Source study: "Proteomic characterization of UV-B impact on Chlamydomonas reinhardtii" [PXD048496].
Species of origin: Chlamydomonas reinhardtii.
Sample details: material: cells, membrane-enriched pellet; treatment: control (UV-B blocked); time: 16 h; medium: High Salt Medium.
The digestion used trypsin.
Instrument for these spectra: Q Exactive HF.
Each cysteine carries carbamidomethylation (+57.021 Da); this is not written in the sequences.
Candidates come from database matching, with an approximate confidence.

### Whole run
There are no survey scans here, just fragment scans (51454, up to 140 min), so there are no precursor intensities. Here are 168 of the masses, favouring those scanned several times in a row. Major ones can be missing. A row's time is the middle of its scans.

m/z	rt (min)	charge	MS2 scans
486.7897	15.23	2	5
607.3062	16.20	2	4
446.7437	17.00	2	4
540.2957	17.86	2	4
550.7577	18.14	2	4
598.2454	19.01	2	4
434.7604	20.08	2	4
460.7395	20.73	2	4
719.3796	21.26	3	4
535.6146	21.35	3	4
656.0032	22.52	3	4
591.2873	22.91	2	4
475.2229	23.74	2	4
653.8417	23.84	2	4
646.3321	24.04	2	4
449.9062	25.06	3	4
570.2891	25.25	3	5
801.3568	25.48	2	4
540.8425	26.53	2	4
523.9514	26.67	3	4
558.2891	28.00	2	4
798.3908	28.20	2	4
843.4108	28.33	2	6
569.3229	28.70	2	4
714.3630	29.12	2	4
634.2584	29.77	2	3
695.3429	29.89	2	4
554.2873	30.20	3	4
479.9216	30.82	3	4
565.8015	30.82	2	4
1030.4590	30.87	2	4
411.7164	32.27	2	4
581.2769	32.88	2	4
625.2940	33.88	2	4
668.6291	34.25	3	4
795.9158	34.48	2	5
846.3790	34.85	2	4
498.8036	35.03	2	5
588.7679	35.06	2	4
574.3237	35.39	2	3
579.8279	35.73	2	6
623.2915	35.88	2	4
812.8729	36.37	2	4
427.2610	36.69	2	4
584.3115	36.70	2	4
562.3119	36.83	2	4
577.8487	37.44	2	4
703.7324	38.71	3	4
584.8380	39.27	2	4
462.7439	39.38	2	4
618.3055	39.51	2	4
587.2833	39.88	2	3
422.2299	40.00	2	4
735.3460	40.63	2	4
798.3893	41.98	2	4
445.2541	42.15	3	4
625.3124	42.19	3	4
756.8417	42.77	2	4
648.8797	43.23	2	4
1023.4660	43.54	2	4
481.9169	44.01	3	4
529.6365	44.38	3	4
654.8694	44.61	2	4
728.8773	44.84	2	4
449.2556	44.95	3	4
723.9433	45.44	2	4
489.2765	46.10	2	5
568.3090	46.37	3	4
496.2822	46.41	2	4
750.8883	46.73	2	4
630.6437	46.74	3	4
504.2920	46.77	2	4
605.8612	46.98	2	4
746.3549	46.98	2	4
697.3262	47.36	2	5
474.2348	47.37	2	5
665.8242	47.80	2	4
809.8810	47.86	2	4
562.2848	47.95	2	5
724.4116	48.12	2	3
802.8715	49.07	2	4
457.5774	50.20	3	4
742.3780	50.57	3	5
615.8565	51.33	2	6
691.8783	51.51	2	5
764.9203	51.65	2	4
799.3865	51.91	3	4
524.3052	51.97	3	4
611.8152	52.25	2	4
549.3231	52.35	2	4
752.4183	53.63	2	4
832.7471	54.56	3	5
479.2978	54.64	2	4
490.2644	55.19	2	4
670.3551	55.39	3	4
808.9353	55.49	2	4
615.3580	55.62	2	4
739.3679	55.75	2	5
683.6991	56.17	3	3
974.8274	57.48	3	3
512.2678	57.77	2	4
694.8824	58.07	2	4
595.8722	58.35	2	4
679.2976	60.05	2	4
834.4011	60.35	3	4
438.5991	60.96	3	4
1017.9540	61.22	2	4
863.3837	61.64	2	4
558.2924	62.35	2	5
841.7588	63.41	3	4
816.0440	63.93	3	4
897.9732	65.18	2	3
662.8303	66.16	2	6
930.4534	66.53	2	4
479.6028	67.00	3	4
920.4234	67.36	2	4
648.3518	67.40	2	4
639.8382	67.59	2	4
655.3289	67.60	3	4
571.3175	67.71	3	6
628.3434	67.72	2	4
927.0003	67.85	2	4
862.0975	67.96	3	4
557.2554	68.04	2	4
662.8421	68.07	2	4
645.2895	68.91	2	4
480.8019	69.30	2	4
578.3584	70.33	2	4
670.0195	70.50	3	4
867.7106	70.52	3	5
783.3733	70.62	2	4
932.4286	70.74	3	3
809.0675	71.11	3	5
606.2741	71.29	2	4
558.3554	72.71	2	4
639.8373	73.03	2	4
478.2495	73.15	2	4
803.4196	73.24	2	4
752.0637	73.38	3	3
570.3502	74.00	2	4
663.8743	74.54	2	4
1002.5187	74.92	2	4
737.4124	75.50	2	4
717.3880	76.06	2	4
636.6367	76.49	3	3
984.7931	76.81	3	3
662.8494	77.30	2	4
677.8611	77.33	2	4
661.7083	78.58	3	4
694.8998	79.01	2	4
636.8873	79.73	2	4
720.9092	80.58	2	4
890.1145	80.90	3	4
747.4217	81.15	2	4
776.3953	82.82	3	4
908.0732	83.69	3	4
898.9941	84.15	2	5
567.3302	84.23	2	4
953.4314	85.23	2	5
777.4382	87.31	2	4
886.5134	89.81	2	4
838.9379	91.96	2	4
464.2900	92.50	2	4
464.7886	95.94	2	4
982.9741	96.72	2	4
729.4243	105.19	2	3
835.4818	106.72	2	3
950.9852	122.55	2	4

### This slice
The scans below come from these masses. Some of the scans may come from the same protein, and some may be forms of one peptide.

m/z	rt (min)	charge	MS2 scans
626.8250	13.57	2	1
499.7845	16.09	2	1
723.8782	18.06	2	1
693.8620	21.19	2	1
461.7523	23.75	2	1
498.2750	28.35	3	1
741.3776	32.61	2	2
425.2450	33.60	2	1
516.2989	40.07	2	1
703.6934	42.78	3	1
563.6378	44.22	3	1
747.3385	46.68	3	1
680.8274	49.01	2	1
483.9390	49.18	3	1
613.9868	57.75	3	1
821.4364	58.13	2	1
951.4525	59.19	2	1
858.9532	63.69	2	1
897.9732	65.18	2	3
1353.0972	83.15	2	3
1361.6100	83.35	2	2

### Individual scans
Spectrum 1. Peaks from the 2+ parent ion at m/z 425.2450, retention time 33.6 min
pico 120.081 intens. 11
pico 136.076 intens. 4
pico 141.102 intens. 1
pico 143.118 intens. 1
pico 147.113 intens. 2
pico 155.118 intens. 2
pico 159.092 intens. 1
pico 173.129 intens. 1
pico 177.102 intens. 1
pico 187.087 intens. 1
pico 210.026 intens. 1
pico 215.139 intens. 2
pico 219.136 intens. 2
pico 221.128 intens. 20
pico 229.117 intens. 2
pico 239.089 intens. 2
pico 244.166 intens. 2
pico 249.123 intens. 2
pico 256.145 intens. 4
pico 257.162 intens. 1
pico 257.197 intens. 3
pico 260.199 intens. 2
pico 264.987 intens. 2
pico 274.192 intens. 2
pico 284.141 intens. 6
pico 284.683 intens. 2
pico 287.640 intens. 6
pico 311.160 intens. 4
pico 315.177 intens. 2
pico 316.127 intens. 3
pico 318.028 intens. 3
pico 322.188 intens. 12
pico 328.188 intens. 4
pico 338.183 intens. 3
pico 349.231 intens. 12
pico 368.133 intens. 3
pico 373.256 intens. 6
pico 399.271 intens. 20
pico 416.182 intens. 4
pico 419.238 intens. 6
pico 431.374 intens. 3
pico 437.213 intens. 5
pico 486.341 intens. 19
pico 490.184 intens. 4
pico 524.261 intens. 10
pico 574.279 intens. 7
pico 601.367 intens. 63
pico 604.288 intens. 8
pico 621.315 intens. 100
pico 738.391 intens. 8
Ranked matches: {"TFDLVVR": "98%"}
What each peak is: {"120.08": "imm. F", "221.13": "a2", "249.12": "b2", "257.16": "y2-NH3", "328.19": "internal-DLV", "373.26": "y3", "486.34": "y4", "601.37": "y5"}

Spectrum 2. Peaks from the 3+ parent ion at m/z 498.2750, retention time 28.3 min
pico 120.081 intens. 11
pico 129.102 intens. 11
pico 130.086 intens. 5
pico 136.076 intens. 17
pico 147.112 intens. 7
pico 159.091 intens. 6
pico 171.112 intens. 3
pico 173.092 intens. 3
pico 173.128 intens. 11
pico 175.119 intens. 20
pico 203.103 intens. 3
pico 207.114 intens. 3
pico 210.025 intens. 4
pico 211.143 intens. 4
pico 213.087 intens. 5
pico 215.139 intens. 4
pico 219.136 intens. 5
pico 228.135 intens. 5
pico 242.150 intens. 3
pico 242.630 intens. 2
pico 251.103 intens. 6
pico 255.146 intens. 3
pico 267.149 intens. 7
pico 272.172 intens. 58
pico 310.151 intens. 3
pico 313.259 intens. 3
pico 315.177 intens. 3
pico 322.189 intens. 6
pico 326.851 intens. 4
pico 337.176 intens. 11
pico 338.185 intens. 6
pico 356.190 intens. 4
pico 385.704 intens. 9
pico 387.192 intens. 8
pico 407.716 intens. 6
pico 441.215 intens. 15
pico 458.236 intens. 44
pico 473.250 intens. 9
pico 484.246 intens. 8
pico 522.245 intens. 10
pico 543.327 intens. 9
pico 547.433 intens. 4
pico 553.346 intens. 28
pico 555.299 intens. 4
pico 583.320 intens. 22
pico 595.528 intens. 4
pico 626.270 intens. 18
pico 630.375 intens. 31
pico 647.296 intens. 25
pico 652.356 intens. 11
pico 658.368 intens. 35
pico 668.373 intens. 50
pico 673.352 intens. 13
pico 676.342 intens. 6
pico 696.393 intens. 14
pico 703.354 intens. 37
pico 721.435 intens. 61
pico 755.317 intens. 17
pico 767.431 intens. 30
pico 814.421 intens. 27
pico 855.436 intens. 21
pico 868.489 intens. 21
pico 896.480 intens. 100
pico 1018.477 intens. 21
Ranked matches: {"TERPVLAEIPDPR": "99%"}
What each peak is: {"175.12": "y1", "203.10": "a2", "213.09": "b2-H2O", "242.63": "b4++", "255.15": "y2-NH3", "272.17": "y2", "387.19": "b3", "484.25": "b4", "583.32": "b5", "696.39": "b6", "767.43": "b7", "868.49": "a8", "896.48": "b8"}

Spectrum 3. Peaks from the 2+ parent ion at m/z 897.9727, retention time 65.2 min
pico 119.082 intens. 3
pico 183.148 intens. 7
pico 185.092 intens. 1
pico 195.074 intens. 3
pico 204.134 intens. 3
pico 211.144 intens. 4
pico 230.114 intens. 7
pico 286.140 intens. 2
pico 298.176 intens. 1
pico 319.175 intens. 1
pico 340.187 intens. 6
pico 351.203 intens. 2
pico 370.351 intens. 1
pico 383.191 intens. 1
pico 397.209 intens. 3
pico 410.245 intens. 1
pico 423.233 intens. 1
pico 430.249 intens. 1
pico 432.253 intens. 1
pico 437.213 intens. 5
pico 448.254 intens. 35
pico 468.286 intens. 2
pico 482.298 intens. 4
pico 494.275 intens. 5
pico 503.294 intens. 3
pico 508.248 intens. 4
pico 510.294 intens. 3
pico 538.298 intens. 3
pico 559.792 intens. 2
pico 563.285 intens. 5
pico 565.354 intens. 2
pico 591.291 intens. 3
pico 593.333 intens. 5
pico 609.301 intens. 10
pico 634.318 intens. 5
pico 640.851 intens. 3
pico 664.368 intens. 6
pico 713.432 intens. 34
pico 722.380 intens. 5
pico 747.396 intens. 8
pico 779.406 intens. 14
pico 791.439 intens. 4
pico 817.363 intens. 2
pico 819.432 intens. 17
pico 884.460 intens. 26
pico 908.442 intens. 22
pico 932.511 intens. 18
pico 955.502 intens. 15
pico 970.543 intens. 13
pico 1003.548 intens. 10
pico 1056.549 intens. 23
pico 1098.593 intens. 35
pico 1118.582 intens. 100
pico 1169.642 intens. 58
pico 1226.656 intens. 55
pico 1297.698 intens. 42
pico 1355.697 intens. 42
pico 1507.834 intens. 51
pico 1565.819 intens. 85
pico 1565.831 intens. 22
Ranked matches: {"TQPIEGLTAHLADPFGK": "99%"}
What each peak is: {"204.13": "y2", "230.11": "b2", "340.19": "internal-PIE", "351.20": "y3", "397.21": "internal-PIEG", "423.23": "internal-LTAH", "437.21": "internal-HLAD", "448.25": "y4", "510.29": "internal-PIEGL", "563.29": "y5", "634.32": "y6", "722.38": "b7-NH3", "747.40": "y7", "884.46": "y8", "955.50": "y9", "1056.55": "y10", "1169.64": "y11", "1226.66": "y12", "1355.70": "y13", "1565.83": "y15"}

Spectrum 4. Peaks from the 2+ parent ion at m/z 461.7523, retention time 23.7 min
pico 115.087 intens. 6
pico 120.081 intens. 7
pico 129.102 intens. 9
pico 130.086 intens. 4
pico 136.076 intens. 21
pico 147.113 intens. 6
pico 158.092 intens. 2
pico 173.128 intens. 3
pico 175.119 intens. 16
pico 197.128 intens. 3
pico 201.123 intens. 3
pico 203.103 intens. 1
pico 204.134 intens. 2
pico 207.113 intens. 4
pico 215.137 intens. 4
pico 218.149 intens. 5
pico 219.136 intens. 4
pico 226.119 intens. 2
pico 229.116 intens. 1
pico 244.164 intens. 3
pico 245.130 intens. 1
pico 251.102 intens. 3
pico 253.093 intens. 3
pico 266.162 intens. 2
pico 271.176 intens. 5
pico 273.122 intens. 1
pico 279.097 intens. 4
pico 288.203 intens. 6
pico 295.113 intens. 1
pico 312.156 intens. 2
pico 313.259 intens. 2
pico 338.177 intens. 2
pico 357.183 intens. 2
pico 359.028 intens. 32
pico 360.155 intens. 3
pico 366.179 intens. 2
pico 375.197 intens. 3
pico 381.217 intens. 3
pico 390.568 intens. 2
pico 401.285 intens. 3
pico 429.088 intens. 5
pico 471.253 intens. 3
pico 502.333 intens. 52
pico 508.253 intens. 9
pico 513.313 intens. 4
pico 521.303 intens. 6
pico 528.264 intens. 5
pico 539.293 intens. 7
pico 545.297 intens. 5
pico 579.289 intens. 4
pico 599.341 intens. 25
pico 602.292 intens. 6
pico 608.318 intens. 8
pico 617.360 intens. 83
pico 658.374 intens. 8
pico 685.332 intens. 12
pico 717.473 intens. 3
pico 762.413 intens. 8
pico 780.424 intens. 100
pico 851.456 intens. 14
Ranked matches: {"AAYDTILR": "99%"}
What each peak is: {"115.09": "a2", "136.08": "imm. Y", "158.09": "y1-NH3", "175.12": "y1", "197.13": "internal-TI-H2O", "215.14": "internal-TI", "251.10": "internal-YD-CO", "271.18": "y2-NH3", "279.10": "internal-YD", "288.20": "y2", "401.29": "y3", "502.33": "y4", "617.36": "y5", "762.41": "y6-H2O", "780.42": "y6", "851.46": "y7"}

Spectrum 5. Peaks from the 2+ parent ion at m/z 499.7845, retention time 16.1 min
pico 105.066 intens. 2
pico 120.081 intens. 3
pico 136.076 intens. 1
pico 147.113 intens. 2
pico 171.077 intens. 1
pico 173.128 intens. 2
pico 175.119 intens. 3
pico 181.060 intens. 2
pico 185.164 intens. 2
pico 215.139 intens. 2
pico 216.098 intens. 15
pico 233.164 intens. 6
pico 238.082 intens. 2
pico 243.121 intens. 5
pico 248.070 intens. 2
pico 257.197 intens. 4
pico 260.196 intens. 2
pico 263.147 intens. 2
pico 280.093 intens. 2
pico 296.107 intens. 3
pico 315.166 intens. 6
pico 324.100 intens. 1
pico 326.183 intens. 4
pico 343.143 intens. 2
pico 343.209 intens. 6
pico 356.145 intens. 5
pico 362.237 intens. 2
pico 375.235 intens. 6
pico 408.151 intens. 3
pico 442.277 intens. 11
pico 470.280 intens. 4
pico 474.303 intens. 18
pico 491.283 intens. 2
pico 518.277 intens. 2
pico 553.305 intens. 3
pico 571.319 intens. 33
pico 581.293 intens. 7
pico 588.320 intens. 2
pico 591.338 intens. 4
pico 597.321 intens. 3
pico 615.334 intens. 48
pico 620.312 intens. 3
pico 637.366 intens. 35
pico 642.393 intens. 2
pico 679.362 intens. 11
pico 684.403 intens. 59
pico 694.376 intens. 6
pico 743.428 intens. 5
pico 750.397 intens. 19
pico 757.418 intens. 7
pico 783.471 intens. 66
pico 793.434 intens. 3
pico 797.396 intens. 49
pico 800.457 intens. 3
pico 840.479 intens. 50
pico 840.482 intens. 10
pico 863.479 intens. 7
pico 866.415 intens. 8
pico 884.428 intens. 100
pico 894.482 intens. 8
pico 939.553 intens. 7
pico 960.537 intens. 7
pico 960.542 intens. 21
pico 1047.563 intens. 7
Ranked matches: {"SQVIEVPAR": "99%"}
What each peak is: {"175.12": "y1", "216.10": "b2", "315.17": "b3", "326.18": "y3-NH3", "343.21": "y3", "442.28": "y4", "553.31": "y5-H2O", "571.32": "y5", "684.40": "y6", "783.47": "y7"}
Another precursor seems to contribute: ISCYVTVR (2+, m/z 499.26): y3 375.24, y4 474.30, y5 637.37, y6 797.40, y7 884.43

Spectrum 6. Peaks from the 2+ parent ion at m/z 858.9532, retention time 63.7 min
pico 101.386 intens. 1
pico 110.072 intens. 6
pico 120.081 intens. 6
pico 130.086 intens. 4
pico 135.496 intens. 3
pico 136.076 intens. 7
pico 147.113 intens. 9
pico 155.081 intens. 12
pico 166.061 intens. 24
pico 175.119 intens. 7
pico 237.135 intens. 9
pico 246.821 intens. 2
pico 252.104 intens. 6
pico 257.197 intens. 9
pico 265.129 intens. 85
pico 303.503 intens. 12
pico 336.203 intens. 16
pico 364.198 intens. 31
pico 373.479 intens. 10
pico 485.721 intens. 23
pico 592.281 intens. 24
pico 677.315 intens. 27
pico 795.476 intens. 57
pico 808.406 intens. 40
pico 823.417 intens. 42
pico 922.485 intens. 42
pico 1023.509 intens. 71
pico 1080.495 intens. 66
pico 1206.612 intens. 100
Ranked matches: {"(+27.99)-HVVFGQVVEGYEVVK": "80%"}
What each peak is: {"110.07": "imm. H", "120.08": "imm. F", "130.09": "y1-NH3", "136.08": "imm. Y", "147.11": "y1", "166.06": "b1", "237.14": "a2", "265.13": "b2", "336.20": "a3", "364.20": "b3", "823.42": "y7", "922.49": "y8"}

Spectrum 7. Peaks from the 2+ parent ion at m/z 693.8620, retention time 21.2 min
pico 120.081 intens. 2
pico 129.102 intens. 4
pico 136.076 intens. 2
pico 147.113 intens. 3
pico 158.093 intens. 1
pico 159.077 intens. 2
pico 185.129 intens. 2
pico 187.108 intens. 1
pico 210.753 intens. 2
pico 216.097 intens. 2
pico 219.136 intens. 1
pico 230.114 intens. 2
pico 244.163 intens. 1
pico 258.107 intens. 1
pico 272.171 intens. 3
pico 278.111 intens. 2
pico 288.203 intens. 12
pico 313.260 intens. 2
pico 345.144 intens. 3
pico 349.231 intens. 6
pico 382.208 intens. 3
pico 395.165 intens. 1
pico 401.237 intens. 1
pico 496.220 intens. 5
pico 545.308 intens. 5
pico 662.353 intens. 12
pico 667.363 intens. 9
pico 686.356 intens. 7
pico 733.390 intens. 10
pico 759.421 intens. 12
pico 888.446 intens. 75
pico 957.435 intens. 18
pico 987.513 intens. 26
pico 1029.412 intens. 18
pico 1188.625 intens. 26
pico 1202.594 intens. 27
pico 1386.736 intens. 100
Ranked matches: {"AINTVFNHSDLR": "90%"}
What each peak is: {"120.08": "imm. F", "158.09": "y1-NH3", "185.13": "b2", "288.20": "y2", "382.21": "b4-H2O", "888.45": "y7", "987.51": "y8", "1202.59": "y10"}

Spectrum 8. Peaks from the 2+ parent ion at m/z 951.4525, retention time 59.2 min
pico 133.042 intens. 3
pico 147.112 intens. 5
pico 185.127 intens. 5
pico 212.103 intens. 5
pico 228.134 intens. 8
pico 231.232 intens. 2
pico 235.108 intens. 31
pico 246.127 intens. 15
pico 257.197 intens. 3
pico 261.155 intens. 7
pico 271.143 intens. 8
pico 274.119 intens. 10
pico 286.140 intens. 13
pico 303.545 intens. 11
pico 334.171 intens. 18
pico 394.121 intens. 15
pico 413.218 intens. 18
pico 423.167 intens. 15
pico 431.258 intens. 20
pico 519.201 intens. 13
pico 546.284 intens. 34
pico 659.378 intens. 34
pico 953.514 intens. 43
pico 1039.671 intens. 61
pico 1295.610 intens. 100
Ranked matches: {"AYVCLTADYDALDVANK": "99%"}
What each peak is: {"133.04": "imm. C(cam)", "147.11": "y1", "185.13": "internal-AL", "235.11": "b2", "246.13": "internal-CL-CO", "261.16": "y2", "274.12": "internal-CL", "286.14": "internal-DVA", "334.17": "b3", "394.12": "internal-DYD", "423.17": "internal-YVC", "431.26": "y4", "546.28": "y5", "659.38": "y6", "1295.61": "y12"}

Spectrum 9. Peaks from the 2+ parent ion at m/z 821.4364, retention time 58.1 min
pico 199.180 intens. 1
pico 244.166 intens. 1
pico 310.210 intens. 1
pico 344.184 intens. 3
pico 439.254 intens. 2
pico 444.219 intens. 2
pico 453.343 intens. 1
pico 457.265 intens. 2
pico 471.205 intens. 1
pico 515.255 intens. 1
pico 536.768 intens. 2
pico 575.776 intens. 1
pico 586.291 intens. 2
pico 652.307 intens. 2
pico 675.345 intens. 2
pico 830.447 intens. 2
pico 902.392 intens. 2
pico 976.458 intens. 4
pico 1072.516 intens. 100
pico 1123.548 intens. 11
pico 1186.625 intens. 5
Ranked matches: {"LLTELPGFNAAAPGDR": "90%"}
What each peak is: {"199.18": "a2", "310.21": "b3-H2O", "344.18": "internal-LTE", "439.25": "b4-H2O", "444.22": "y4", "457.27": "b4", "515.26": "y5", "536.77": "y11++", "586.29": "y6", "1072.52": "y11"}

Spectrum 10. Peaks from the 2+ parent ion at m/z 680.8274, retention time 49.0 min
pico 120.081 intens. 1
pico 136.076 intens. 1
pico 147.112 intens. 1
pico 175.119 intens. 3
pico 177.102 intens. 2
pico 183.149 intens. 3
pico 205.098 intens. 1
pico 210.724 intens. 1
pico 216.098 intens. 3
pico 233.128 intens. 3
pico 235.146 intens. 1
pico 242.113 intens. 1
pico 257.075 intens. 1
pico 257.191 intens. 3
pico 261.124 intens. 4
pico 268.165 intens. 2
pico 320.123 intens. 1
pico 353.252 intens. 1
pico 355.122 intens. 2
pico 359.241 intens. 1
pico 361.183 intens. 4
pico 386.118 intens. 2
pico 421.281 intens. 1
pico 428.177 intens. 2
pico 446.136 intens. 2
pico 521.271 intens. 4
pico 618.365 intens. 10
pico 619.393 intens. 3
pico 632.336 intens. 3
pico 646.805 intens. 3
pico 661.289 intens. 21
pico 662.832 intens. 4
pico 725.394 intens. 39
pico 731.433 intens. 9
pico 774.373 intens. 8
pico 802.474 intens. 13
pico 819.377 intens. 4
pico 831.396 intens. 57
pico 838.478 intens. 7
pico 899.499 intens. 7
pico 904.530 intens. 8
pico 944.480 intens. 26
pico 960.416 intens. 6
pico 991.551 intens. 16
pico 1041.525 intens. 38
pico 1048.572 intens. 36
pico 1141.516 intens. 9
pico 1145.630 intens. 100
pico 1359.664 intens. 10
Ranked matches: {"GFDPLGLGQDEGR": "99%"}
What each peak is: {"120.08": "imm. F", "175.12": "y1", "177.10": "a2", "205.10": "b2", "268.17": "internal-PLG", "320.12": "b3", "361.18": "y3", "521.27": "y10++", "661.29": "y6", "774.37": "y7", "831.40": "y8", "944.48": "y9", "1041.53": "y10"}

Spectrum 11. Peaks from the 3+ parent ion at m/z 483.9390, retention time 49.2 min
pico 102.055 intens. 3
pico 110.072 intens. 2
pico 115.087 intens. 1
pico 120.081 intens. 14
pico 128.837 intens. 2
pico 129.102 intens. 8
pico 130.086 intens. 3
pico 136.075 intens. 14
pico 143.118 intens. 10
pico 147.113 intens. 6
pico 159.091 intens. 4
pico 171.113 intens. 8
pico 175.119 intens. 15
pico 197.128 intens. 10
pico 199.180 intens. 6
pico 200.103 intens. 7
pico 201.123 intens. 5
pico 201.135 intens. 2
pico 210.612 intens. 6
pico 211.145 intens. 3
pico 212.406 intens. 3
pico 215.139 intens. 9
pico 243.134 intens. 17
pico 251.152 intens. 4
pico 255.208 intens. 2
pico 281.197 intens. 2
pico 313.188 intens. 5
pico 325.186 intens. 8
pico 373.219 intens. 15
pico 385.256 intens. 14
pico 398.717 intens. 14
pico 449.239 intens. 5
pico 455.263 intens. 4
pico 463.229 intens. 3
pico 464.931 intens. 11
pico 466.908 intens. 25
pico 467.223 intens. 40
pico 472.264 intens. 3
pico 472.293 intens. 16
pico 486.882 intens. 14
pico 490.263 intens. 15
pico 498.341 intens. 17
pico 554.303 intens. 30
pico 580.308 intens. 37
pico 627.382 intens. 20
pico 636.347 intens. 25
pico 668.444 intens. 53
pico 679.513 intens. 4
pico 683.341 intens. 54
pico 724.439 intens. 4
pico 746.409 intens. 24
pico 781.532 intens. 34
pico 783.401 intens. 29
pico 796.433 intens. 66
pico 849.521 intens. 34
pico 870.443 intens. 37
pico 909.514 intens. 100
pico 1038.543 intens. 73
Ranked matches: {"VAQLELLEEHIR": "99%"}
What each peak is: {"102.06": "imm. E", "110.07": "imm. H", "143.12": "a2", "171.11": "b2", "175.12": "y1", "313.19": "internal-AQL", "398.72": "y6++", "455.26": "y7++", "554.30": "y4", "683.34": "y5", "796.43": "y6", "909.51": "y7", "1038.54": "y8"}

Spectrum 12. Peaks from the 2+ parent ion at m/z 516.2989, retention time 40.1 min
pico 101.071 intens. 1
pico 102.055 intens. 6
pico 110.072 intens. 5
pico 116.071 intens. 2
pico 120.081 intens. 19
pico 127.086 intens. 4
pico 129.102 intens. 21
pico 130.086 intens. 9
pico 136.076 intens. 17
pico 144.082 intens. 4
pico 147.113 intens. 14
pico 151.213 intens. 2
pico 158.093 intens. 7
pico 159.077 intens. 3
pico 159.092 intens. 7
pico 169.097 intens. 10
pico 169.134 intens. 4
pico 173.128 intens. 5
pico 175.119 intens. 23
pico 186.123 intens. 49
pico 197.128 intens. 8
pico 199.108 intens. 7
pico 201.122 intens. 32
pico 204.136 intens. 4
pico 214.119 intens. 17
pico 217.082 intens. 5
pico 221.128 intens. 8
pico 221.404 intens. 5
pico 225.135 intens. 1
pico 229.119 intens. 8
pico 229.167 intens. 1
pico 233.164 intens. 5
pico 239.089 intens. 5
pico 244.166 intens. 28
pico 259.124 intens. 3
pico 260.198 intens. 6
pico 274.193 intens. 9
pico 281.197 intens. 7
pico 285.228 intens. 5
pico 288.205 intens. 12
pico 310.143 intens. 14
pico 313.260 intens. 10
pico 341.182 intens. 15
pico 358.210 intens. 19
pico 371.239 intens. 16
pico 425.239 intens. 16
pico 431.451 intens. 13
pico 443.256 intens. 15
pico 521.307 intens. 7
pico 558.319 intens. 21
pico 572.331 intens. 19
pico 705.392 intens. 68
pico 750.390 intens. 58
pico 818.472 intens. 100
Ranked matches: {"NVLFSINPK": "99%"}
What each peak is: {"120.08": "imm. F", "129.10": "y1-H2O", "130.09": "y1-NH3", "147.11": "y1", "173.13": "internal-SI-CO", "186.12": "a2", "201.12": "internal-SI", "214.12": "b2", "244.17": "y2", "341.18": "y3-NH3", "358.21": "y3", "558.32": "y5", "705.39": "y6", "818.47": "y7"}

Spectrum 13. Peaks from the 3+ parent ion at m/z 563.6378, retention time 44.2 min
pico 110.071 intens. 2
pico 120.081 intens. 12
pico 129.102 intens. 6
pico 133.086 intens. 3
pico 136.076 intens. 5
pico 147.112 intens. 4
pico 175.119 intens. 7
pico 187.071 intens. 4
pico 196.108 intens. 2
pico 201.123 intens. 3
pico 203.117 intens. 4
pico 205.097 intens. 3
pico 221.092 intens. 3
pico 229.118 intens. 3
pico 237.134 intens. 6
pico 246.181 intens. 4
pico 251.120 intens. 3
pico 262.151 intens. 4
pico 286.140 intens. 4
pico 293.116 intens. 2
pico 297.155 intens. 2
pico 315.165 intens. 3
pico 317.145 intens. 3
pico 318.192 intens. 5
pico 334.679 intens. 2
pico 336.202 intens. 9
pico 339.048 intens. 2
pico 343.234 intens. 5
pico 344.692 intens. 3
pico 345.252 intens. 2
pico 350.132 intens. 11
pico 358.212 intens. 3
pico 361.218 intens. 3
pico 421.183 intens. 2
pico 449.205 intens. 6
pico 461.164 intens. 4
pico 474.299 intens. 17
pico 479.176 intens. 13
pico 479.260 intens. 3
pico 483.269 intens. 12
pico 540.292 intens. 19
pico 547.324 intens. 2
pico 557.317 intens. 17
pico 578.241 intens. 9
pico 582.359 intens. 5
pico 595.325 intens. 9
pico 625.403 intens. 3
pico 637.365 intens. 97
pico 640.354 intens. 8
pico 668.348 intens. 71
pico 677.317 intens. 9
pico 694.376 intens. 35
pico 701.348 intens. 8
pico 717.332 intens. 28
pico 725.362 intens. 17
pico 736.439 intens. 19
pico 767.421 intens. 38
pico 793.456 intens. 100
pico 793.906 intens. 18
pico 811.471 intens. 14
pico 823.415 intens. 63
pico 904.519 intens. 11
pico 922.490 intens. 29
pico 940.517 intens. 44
Ranked matches: {"HVVFGQVVEGYEVVK": "99%"}
What each peak is: {"110.07": "imm. H", "120.08": "imm. F", "129.10": "y1-H2O", "136.08": "imm. Y", "147.11": "y1", "187.07": "internal-EG", "201.12": "internal-VE-CO", "205.10": "internal-FG", "221.09": "internal-GY", "229.12": "internal-VE", "237.13": "b2", "246.18": "y2", "286.14": "internal-VEG", "318.19": "b3-H2O", "334.68": "b6++", "336.20": "b3", "345.25": "y3", "350.13": "internal-EGY", "449.21": "internal-VEGY", "474.30": "y4", "479.18": "internal-EGYE", "483.27": "b4", "540.29": "b5", "637.37": "y5", "640.35": "a6", "668.35": "b6", "694.38": "y6", "767.42": "b7", "823.42": "y7", "922.49": "y8"}

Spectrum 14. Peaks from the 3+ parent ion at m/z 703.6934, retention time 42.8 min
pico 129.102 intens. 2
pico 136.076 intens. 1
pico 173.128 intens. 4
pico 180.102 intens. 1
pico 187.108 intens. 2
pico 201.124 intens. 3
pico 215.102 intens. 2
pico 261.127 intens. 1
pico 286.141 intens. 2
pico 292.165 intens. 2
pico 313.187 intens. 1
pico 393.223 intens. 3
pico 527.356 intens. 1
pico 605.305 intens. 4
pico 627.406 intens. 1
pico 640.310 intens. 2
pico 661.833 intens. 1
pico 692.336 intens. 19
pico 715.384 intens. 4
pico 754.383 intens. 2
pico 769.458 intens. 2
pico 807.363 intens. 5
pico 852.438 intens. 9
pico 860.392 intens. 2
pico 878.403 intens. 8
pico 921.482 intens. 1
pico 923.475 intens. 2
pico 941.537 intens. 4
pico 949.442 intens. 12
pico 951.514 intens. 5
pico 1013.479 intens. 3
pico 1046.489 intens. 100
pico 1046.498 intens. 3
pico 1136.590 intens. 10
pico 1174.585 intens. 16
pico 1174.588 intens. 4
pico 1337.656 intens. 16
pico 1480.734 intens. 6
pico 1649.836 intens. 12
Ranked matches: unknown
Several fragments fit a peptide of similar m/z: TVLM(+15.99)AAGLYKPAADSPDFAR (3+, m/z 704.03): b2 201.12, y3 393.22, y5 605.31, y6 692.34, y7 807.36, y8 878.40, y9 949.44, y10 1046.49, y11 1174.59, y12 1337.66, y16 1649.84

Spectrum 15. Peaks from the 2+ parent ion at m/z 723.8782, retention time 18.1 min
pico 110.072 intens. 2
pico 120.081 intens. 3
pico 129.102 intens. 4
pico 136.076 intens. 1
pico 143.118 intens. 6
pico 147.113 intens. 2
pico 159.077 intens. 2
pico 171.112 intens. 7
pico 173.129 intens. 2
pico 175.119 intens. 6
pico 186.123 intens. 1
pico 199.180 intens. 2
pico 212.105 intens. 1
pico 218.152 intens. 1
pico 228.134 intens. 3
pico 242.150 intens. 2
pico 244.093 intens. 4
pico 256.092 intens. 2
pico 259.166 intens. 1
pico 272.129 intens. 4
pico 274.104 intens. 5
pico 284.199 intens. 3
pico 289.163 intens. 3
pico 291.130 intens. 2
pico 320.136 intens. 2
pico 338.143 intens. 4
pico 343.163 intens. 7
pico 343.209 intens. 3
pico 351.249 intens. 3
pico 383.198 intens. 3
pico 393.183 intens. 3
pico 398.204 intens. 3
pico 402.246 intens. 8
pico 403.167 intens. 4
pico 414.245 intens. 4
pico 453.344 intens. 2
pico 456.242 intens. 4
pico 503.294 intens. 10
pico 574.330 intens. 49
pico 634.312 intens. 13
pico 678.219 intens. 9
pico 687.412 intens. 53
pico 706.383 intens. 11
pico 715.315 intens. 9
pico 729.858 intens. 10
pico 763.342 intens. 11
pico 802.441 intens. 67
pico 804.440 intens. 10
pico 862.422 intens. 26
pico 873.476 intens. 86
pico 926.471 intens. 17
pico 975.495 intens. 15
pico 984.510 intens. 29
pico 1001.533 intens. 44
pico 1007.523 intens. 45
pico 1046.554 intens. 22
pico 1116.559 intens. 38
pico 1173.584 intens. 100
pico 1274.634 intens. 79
Ranked matches: {"TVRGSCLVGADGVR": "90%"}
What each peak is: {"173.13": "a2", "175.12": "y1", "272.13": "internal-DGV", "343.16": "internal-VGAD", "414.25": "b4", "873.48": "b8", "984.51": "b10-NH3", "1001.53": "b10", "1116.56": "b11", "1173.58": "b12"}

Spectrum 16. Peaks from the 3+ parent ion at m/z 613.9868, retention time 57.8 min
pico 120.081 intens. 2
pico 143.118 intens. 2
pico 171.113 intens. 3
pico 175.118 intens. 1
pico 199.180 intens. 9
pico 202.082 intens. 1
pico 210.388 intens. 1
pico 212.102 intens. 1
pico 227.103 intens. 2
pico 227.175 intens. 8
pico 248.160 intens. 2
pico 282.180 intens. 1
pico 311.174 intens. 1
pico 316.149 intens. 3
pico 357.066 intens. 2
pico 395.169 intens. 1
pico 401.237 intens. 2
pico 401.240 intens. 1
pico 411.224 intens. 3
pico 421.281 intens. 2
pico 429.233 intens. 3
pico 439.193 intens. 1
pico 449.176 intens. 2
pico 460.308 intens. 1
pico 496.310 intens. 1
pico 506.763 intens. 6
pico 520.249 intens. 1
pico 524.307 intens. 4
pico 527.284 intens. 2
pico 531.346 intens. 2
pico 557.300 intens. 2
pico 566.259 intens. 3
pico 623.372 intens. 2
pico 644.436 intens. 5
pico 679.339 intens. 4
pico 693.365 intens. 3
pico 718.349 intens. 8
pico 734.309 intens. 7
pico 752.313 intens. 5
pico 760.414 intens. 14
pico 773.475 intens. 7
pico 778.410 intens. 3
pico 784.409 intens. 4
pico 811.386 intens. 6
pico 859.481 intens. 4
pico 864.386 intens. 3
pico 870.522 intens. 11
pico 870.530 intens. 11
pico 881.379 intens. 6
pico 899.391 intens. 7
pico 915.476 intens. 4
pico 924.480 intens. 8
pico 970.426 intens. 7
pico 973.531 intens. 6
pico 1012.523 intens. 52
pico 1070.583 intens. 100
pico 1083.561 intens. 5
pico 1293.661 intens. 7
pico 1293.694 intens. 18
Ranked matches: {"EAEHVEGFAPELALVTK": "99%"}
What each peak is: {"120.08": "imm. F", "248.16": "y2", "449.18": "b4-H2O", "460.31": "y4", "531.35": "y5", "566.26": "b5", "644.44": "y6", "734.31": "b7-H2O", "752.31": "b7", "773.48": "y7", "870.53": "y8", "881.38": "b8-H2O", "899.39": "b8", "970.43": "b9"}
Another precursor seems to contribute: IILISDIPNVGKEGEIK (3+, m/z 613.36): b2 227.18, y7 760.41, y8 859.48, y9 973.53, y10 1070.58

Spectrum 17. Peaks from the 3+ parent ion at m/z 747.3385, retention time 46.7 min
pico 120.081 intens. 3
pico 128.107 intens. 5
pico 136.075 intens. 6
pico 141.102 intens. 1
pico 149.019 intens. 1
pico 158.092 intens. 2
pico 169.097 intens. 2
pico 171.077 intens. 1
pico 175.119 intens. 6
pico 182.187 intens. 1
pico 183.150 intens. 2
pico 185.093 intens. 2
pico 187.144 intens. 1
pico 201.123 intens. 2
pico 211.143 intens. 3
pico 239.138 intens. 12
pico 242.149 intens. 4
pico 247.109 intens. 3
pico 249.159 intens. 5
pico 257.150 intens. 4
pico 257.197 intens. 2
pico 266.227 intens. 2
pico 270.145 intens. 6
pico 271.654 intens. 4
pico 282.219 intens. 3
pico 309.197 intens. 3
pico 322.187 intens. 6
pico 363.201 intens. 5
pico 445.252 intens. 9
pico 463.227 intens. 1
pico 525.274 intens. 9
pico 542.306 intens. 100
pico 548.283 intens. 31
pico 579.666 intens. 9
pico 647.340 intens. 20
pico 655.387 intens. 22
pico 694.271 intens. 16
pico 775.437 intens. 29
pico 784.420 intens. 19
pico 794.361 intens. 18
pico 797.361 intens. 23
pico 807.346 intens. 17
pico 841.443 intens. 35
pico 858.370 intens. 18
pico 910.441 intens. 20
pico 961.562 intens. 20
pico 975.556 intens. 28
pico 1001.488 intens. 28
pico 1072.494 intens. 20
Ranked matches: {"SGETAFDVM(+15.99)VADCGELPAGAAR": "90%"}
What each peak is: {"120.08": "imm. F", "141.10": "internal-PA-CO", "158.09": "y1-NH3", "169.10": "internal-PA", "175.12": "y1", "183.15": "internal-LP-CO", "211.14": "internal-LP", "247.11": "internal-VM(+15.99)", "271.65": "y6++", "445.25": "y5", "525.27": "y6-NH3", "542.31": "y6", "655.39": "y7", "784.42": "y8", "807.35": "b8", "841.44": "y9", "1001.49": "y10"}

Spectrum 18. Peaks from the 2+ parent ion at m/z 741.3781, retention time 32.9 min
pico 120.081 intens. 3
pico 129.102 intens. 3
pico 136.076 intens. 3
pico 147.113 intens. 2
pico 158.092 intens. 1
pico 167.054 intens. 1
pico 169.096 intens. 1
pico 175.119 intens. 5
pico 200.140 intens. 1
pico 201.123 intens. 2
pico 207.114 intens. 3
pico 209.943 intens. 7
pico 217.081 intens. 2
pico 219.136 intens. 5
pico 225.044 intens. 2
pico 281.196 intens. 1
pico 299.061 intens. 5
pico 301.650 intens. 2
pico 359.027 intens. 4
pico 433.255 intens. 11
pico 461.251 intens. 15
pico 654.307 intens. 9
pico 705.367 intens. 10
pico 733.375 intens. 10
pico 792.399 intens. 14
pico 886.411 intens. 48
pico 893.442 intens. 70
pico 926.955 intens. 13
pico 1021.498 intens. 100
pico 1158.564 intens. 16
Ranked matches: {"(-17.03)-QLVHQTSWGVSTR": "99%"}
What each peak is: {"158.09": "y1-NH3", "175.12": "y1", "207.11": "b2-H2O", "433.26": "a4", "461.25": "b4", "705.37": "y6", "792.40": "y7", "893.44": "y8", "1021.50": "y9", "1158.56": "y10"}

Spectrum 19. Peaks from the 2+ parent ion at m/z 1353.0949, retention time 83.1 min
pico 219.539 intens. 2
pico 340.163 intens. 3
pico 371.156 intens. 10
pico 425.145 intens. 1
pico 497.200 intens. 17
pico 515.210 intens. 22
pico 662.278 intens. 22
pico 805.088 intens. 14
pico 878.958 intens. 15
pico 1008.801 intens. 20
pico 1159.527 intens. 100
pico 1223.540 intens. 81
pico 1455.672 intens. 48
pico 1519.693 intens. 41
Ranked matches: {"(-17.03)-QTGTSGFINSFPFDPAGM(+15.99)NSPSM(+15.99)ATK": "60%"}
What each peak is: {"371.16": "b4", "497.20": "b6-H2O", "515.21": "b6", "662.28": "b7", "1159.53": "y22-NH3++", "1223.54": "y12"}

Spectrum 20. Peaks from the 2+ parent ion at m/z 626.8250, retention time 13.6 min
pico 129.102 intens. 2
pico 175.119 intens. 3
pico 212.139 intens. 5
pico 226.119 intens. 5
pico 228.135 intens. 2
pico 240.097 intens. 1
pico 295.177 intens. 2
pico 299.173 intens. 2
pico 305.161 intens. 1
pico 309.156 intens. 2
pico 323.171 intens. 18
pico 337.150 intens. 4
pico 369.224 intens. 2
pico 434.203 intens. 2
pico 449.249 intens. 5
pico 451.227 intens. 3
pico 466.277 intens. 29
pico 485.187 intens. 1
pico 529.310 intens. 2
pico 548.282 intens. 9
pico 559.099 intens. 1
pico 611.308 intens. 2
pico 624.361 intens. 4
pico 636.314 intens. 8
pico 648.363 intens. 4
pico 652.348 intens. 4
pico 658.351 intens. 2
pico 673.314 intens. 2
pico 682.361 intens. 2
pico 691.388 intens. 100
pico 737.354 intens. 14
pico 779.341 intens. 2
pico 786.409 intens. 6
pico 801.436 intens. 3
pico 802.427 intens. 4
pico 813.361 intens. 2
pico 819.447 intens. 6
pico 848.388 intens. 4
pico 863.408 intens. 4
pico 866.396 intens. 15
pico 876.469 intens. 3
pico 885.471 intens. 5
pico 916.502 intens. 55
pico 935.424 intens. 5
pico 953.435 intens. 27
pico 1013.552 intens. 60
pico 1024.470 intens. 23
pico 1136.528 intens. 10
Ranked matches: {"(-17.03)-QQPPQPQPPPR": "99%"}
What each peak is: {"175.12": "y1", "226.12": "internal-QP", "240.10": "b2", "309.16": "a3", "323.17": "internal-QPP", "337.15": "b3", "369.22": "y3", "434.20": "b4", "449.25": "y4-NH3", "451.23": "internal-QPPQ", "466.28": "y4", "548.28": "internal-PPQPQ", "691.39": "y6", "802.43": "y7-NH3", "819.45": "y7", "916.50": "y8", "1013.55": "y9"}

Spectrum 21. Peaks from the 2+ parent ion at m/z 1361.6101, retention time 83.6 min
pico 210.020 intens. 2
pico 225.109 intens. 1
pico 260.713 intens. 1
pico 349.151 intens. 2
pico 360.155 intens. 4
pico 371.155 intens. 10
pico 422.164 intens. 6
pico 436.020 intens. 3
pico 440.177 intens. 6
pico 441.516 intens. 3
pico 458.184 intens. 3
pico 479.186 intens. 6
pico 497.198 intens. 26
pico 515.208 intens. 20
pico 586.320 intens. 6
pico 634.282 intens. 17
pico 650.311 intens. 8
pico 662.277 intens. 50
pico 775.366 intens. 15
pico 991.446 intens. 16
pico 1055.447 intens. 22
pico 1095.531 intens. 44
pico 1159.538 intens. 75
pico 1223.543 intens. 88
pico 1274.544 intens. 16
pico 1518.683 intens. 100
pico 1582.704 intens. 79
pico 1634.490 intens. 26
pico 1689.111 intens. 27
Ranked matches: {"QTGTSGFINSFPFDPAGM(+15.99)NSPSM(+15.99)ATK": "60%"}
What each peak is: {"349.15": "internal-NSF", "360.16": "internal-PFD", "371.16": "b4-NH3", "458.18": "b5-NH3", "515.21": "b6-NH3", "586.32": "y6-CH4SO", "650.31": "y6", "662.28": "b7-NH3", "775.37": "b8-NH3", "991.45": "y10-CH4SO", "1055.45": "y10", "1159.54": "y12-CH4SO", "1223.54": "y12", "1518.68": "y15-CH4SO", "1582.70": "y15"}

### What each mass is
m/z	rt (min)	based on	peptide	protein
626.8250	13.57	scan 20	(-17.03)-QQPPQPQPPPR	RRM domain-containing protein (A0A2K3DBZ4)
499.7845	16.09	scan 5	SQVIEVPAR	RRM domain-containing protein (A0A2K3DBZ4)
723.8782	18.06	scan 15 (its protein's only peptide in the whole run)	TVRGSCLVGADGVR	FAD-binding domain-containing protein (A0A2K3CSX0) (rests on one peptide)
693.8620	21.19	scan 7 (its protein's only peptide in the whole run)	AINTVFNHSDLR	3-oxoacyl-[acyl-carrier-protein] synthase (A8JCK1) (rests on one peptide)
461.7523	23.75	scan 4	AAYDTILR	J domain-containing protein (A0A2K3DT94)
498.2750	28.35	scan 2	TERPVLAEIPDPR	Importin N-terminal domain-containing protein (A0A2K3CUQ9)
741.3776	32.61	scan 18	(-17.03)-QLVHQTSWGVSTR	proline--tRNA ligase (A0A2K3DFA0)
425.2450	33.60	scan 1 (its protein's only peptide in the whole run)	TFDLVVR	FACT complex subunit SSRP1 (A0A2K3E6M5) (rests on one peptide)
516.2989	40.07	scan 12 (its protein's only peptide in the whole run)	NVLFSINPK	Uncharacterized protein (A8JCZ5) (rests on one peptide)
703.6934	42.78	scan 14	unassigned	-
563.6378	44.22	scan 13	HVVFGQVVEGYEVVK	Peptidyl-prolyl cis-trans isomerase (A8HUU9)
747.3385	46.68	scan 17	SGETAFDVM(+15.99)VADCGELPAGAAR	Peptidyl-prolyl cis-trans isomerase (A8HUU9)
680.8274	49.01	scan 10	GFDPLGLGQDEGR	Chlorophyll a-b binding protein, chloroplastic (Q8S567)
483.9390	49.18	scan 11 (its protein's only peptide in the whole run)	VAQLELLEEHIR	Uncharacterized protein (A0A2K3E6E2) (rests on one peptide)
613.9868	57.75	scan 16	EAEHVEGFAPELALVTK	proline--tRNA ligase (A0A2K3DFA0)
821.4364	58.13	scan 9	LLTELPGFNAAAPGDR	Importin N-terminal domain-containing protein (A0A2K3CUQ9)
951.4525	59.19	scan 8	AYVCLTADYDALDVANK	Large ribosomal subunit protein uL23c (A8J239)
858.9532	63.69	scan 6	(+27.99)-HVVFGQVVEGYEVVK (uncertain)	Peptidyl-prolyl cis-trans isomerase (A8HUU9), if the peptide is right
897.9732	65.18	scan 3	TQPIEGLTAHLADPFGK	Chlorophyll a-b binding protein, chloroplastic (Q8S567)
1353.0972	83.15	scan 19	(-17.03)-QTGTSGFINSFPFDPAGM(+15.99)NSPSM(+15.99)ATK (uncertain)	Chlorophyll a-b binding protein, chloroplastic (Q8S567), if the peptide is right
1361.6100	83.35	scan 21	QTGTSGFINSFPFDPAGM(+15.99)NSPSM(+15.99)ATK (uncertain)	Chlorophyll a-b binding protein, chloroplastic (Q8S567), if the peptide is right

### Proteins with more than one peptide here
- Scans 2 and 9: 2 peptides of Importin N-terminal domain-containing protein (CHLRE_16g685901v5, A0A2K3CUQ9). These scans cover residues 852-867 and 919-931 of its 943 residues.
- Scans 3 and 10: 2 peptides of Chlorophyll a-b binding protein, chloroplastic (Q8S567). These scans cover residues 50-62 and 181-197 of its 222 residues. Scans 19 and 21 may belong here too.
- Scans 5 and 20: 2 peptides of RRM domain-containing protein (CHLRE_10g462250v5, A0A2K3DBZ4). These scans cover residues 110-118 and 122-132 of its 337 residues.
- Scans 13 and 17: 2 peptides of Peptidyl-prolyl cis-trans isomerase (CHLRE_13g588100v5, A8HUU9). These scans cover residues 160-174 and 183-204 of its 280 residues. Scan 6 may belong here too.
- Scans 16 and 18: 2 peptides of proline--tRNA ligase (CHLRE_09g406200v5, A0A2K3DFA0). These scans cover residues 158-174 and 330-342 of its 561 residues.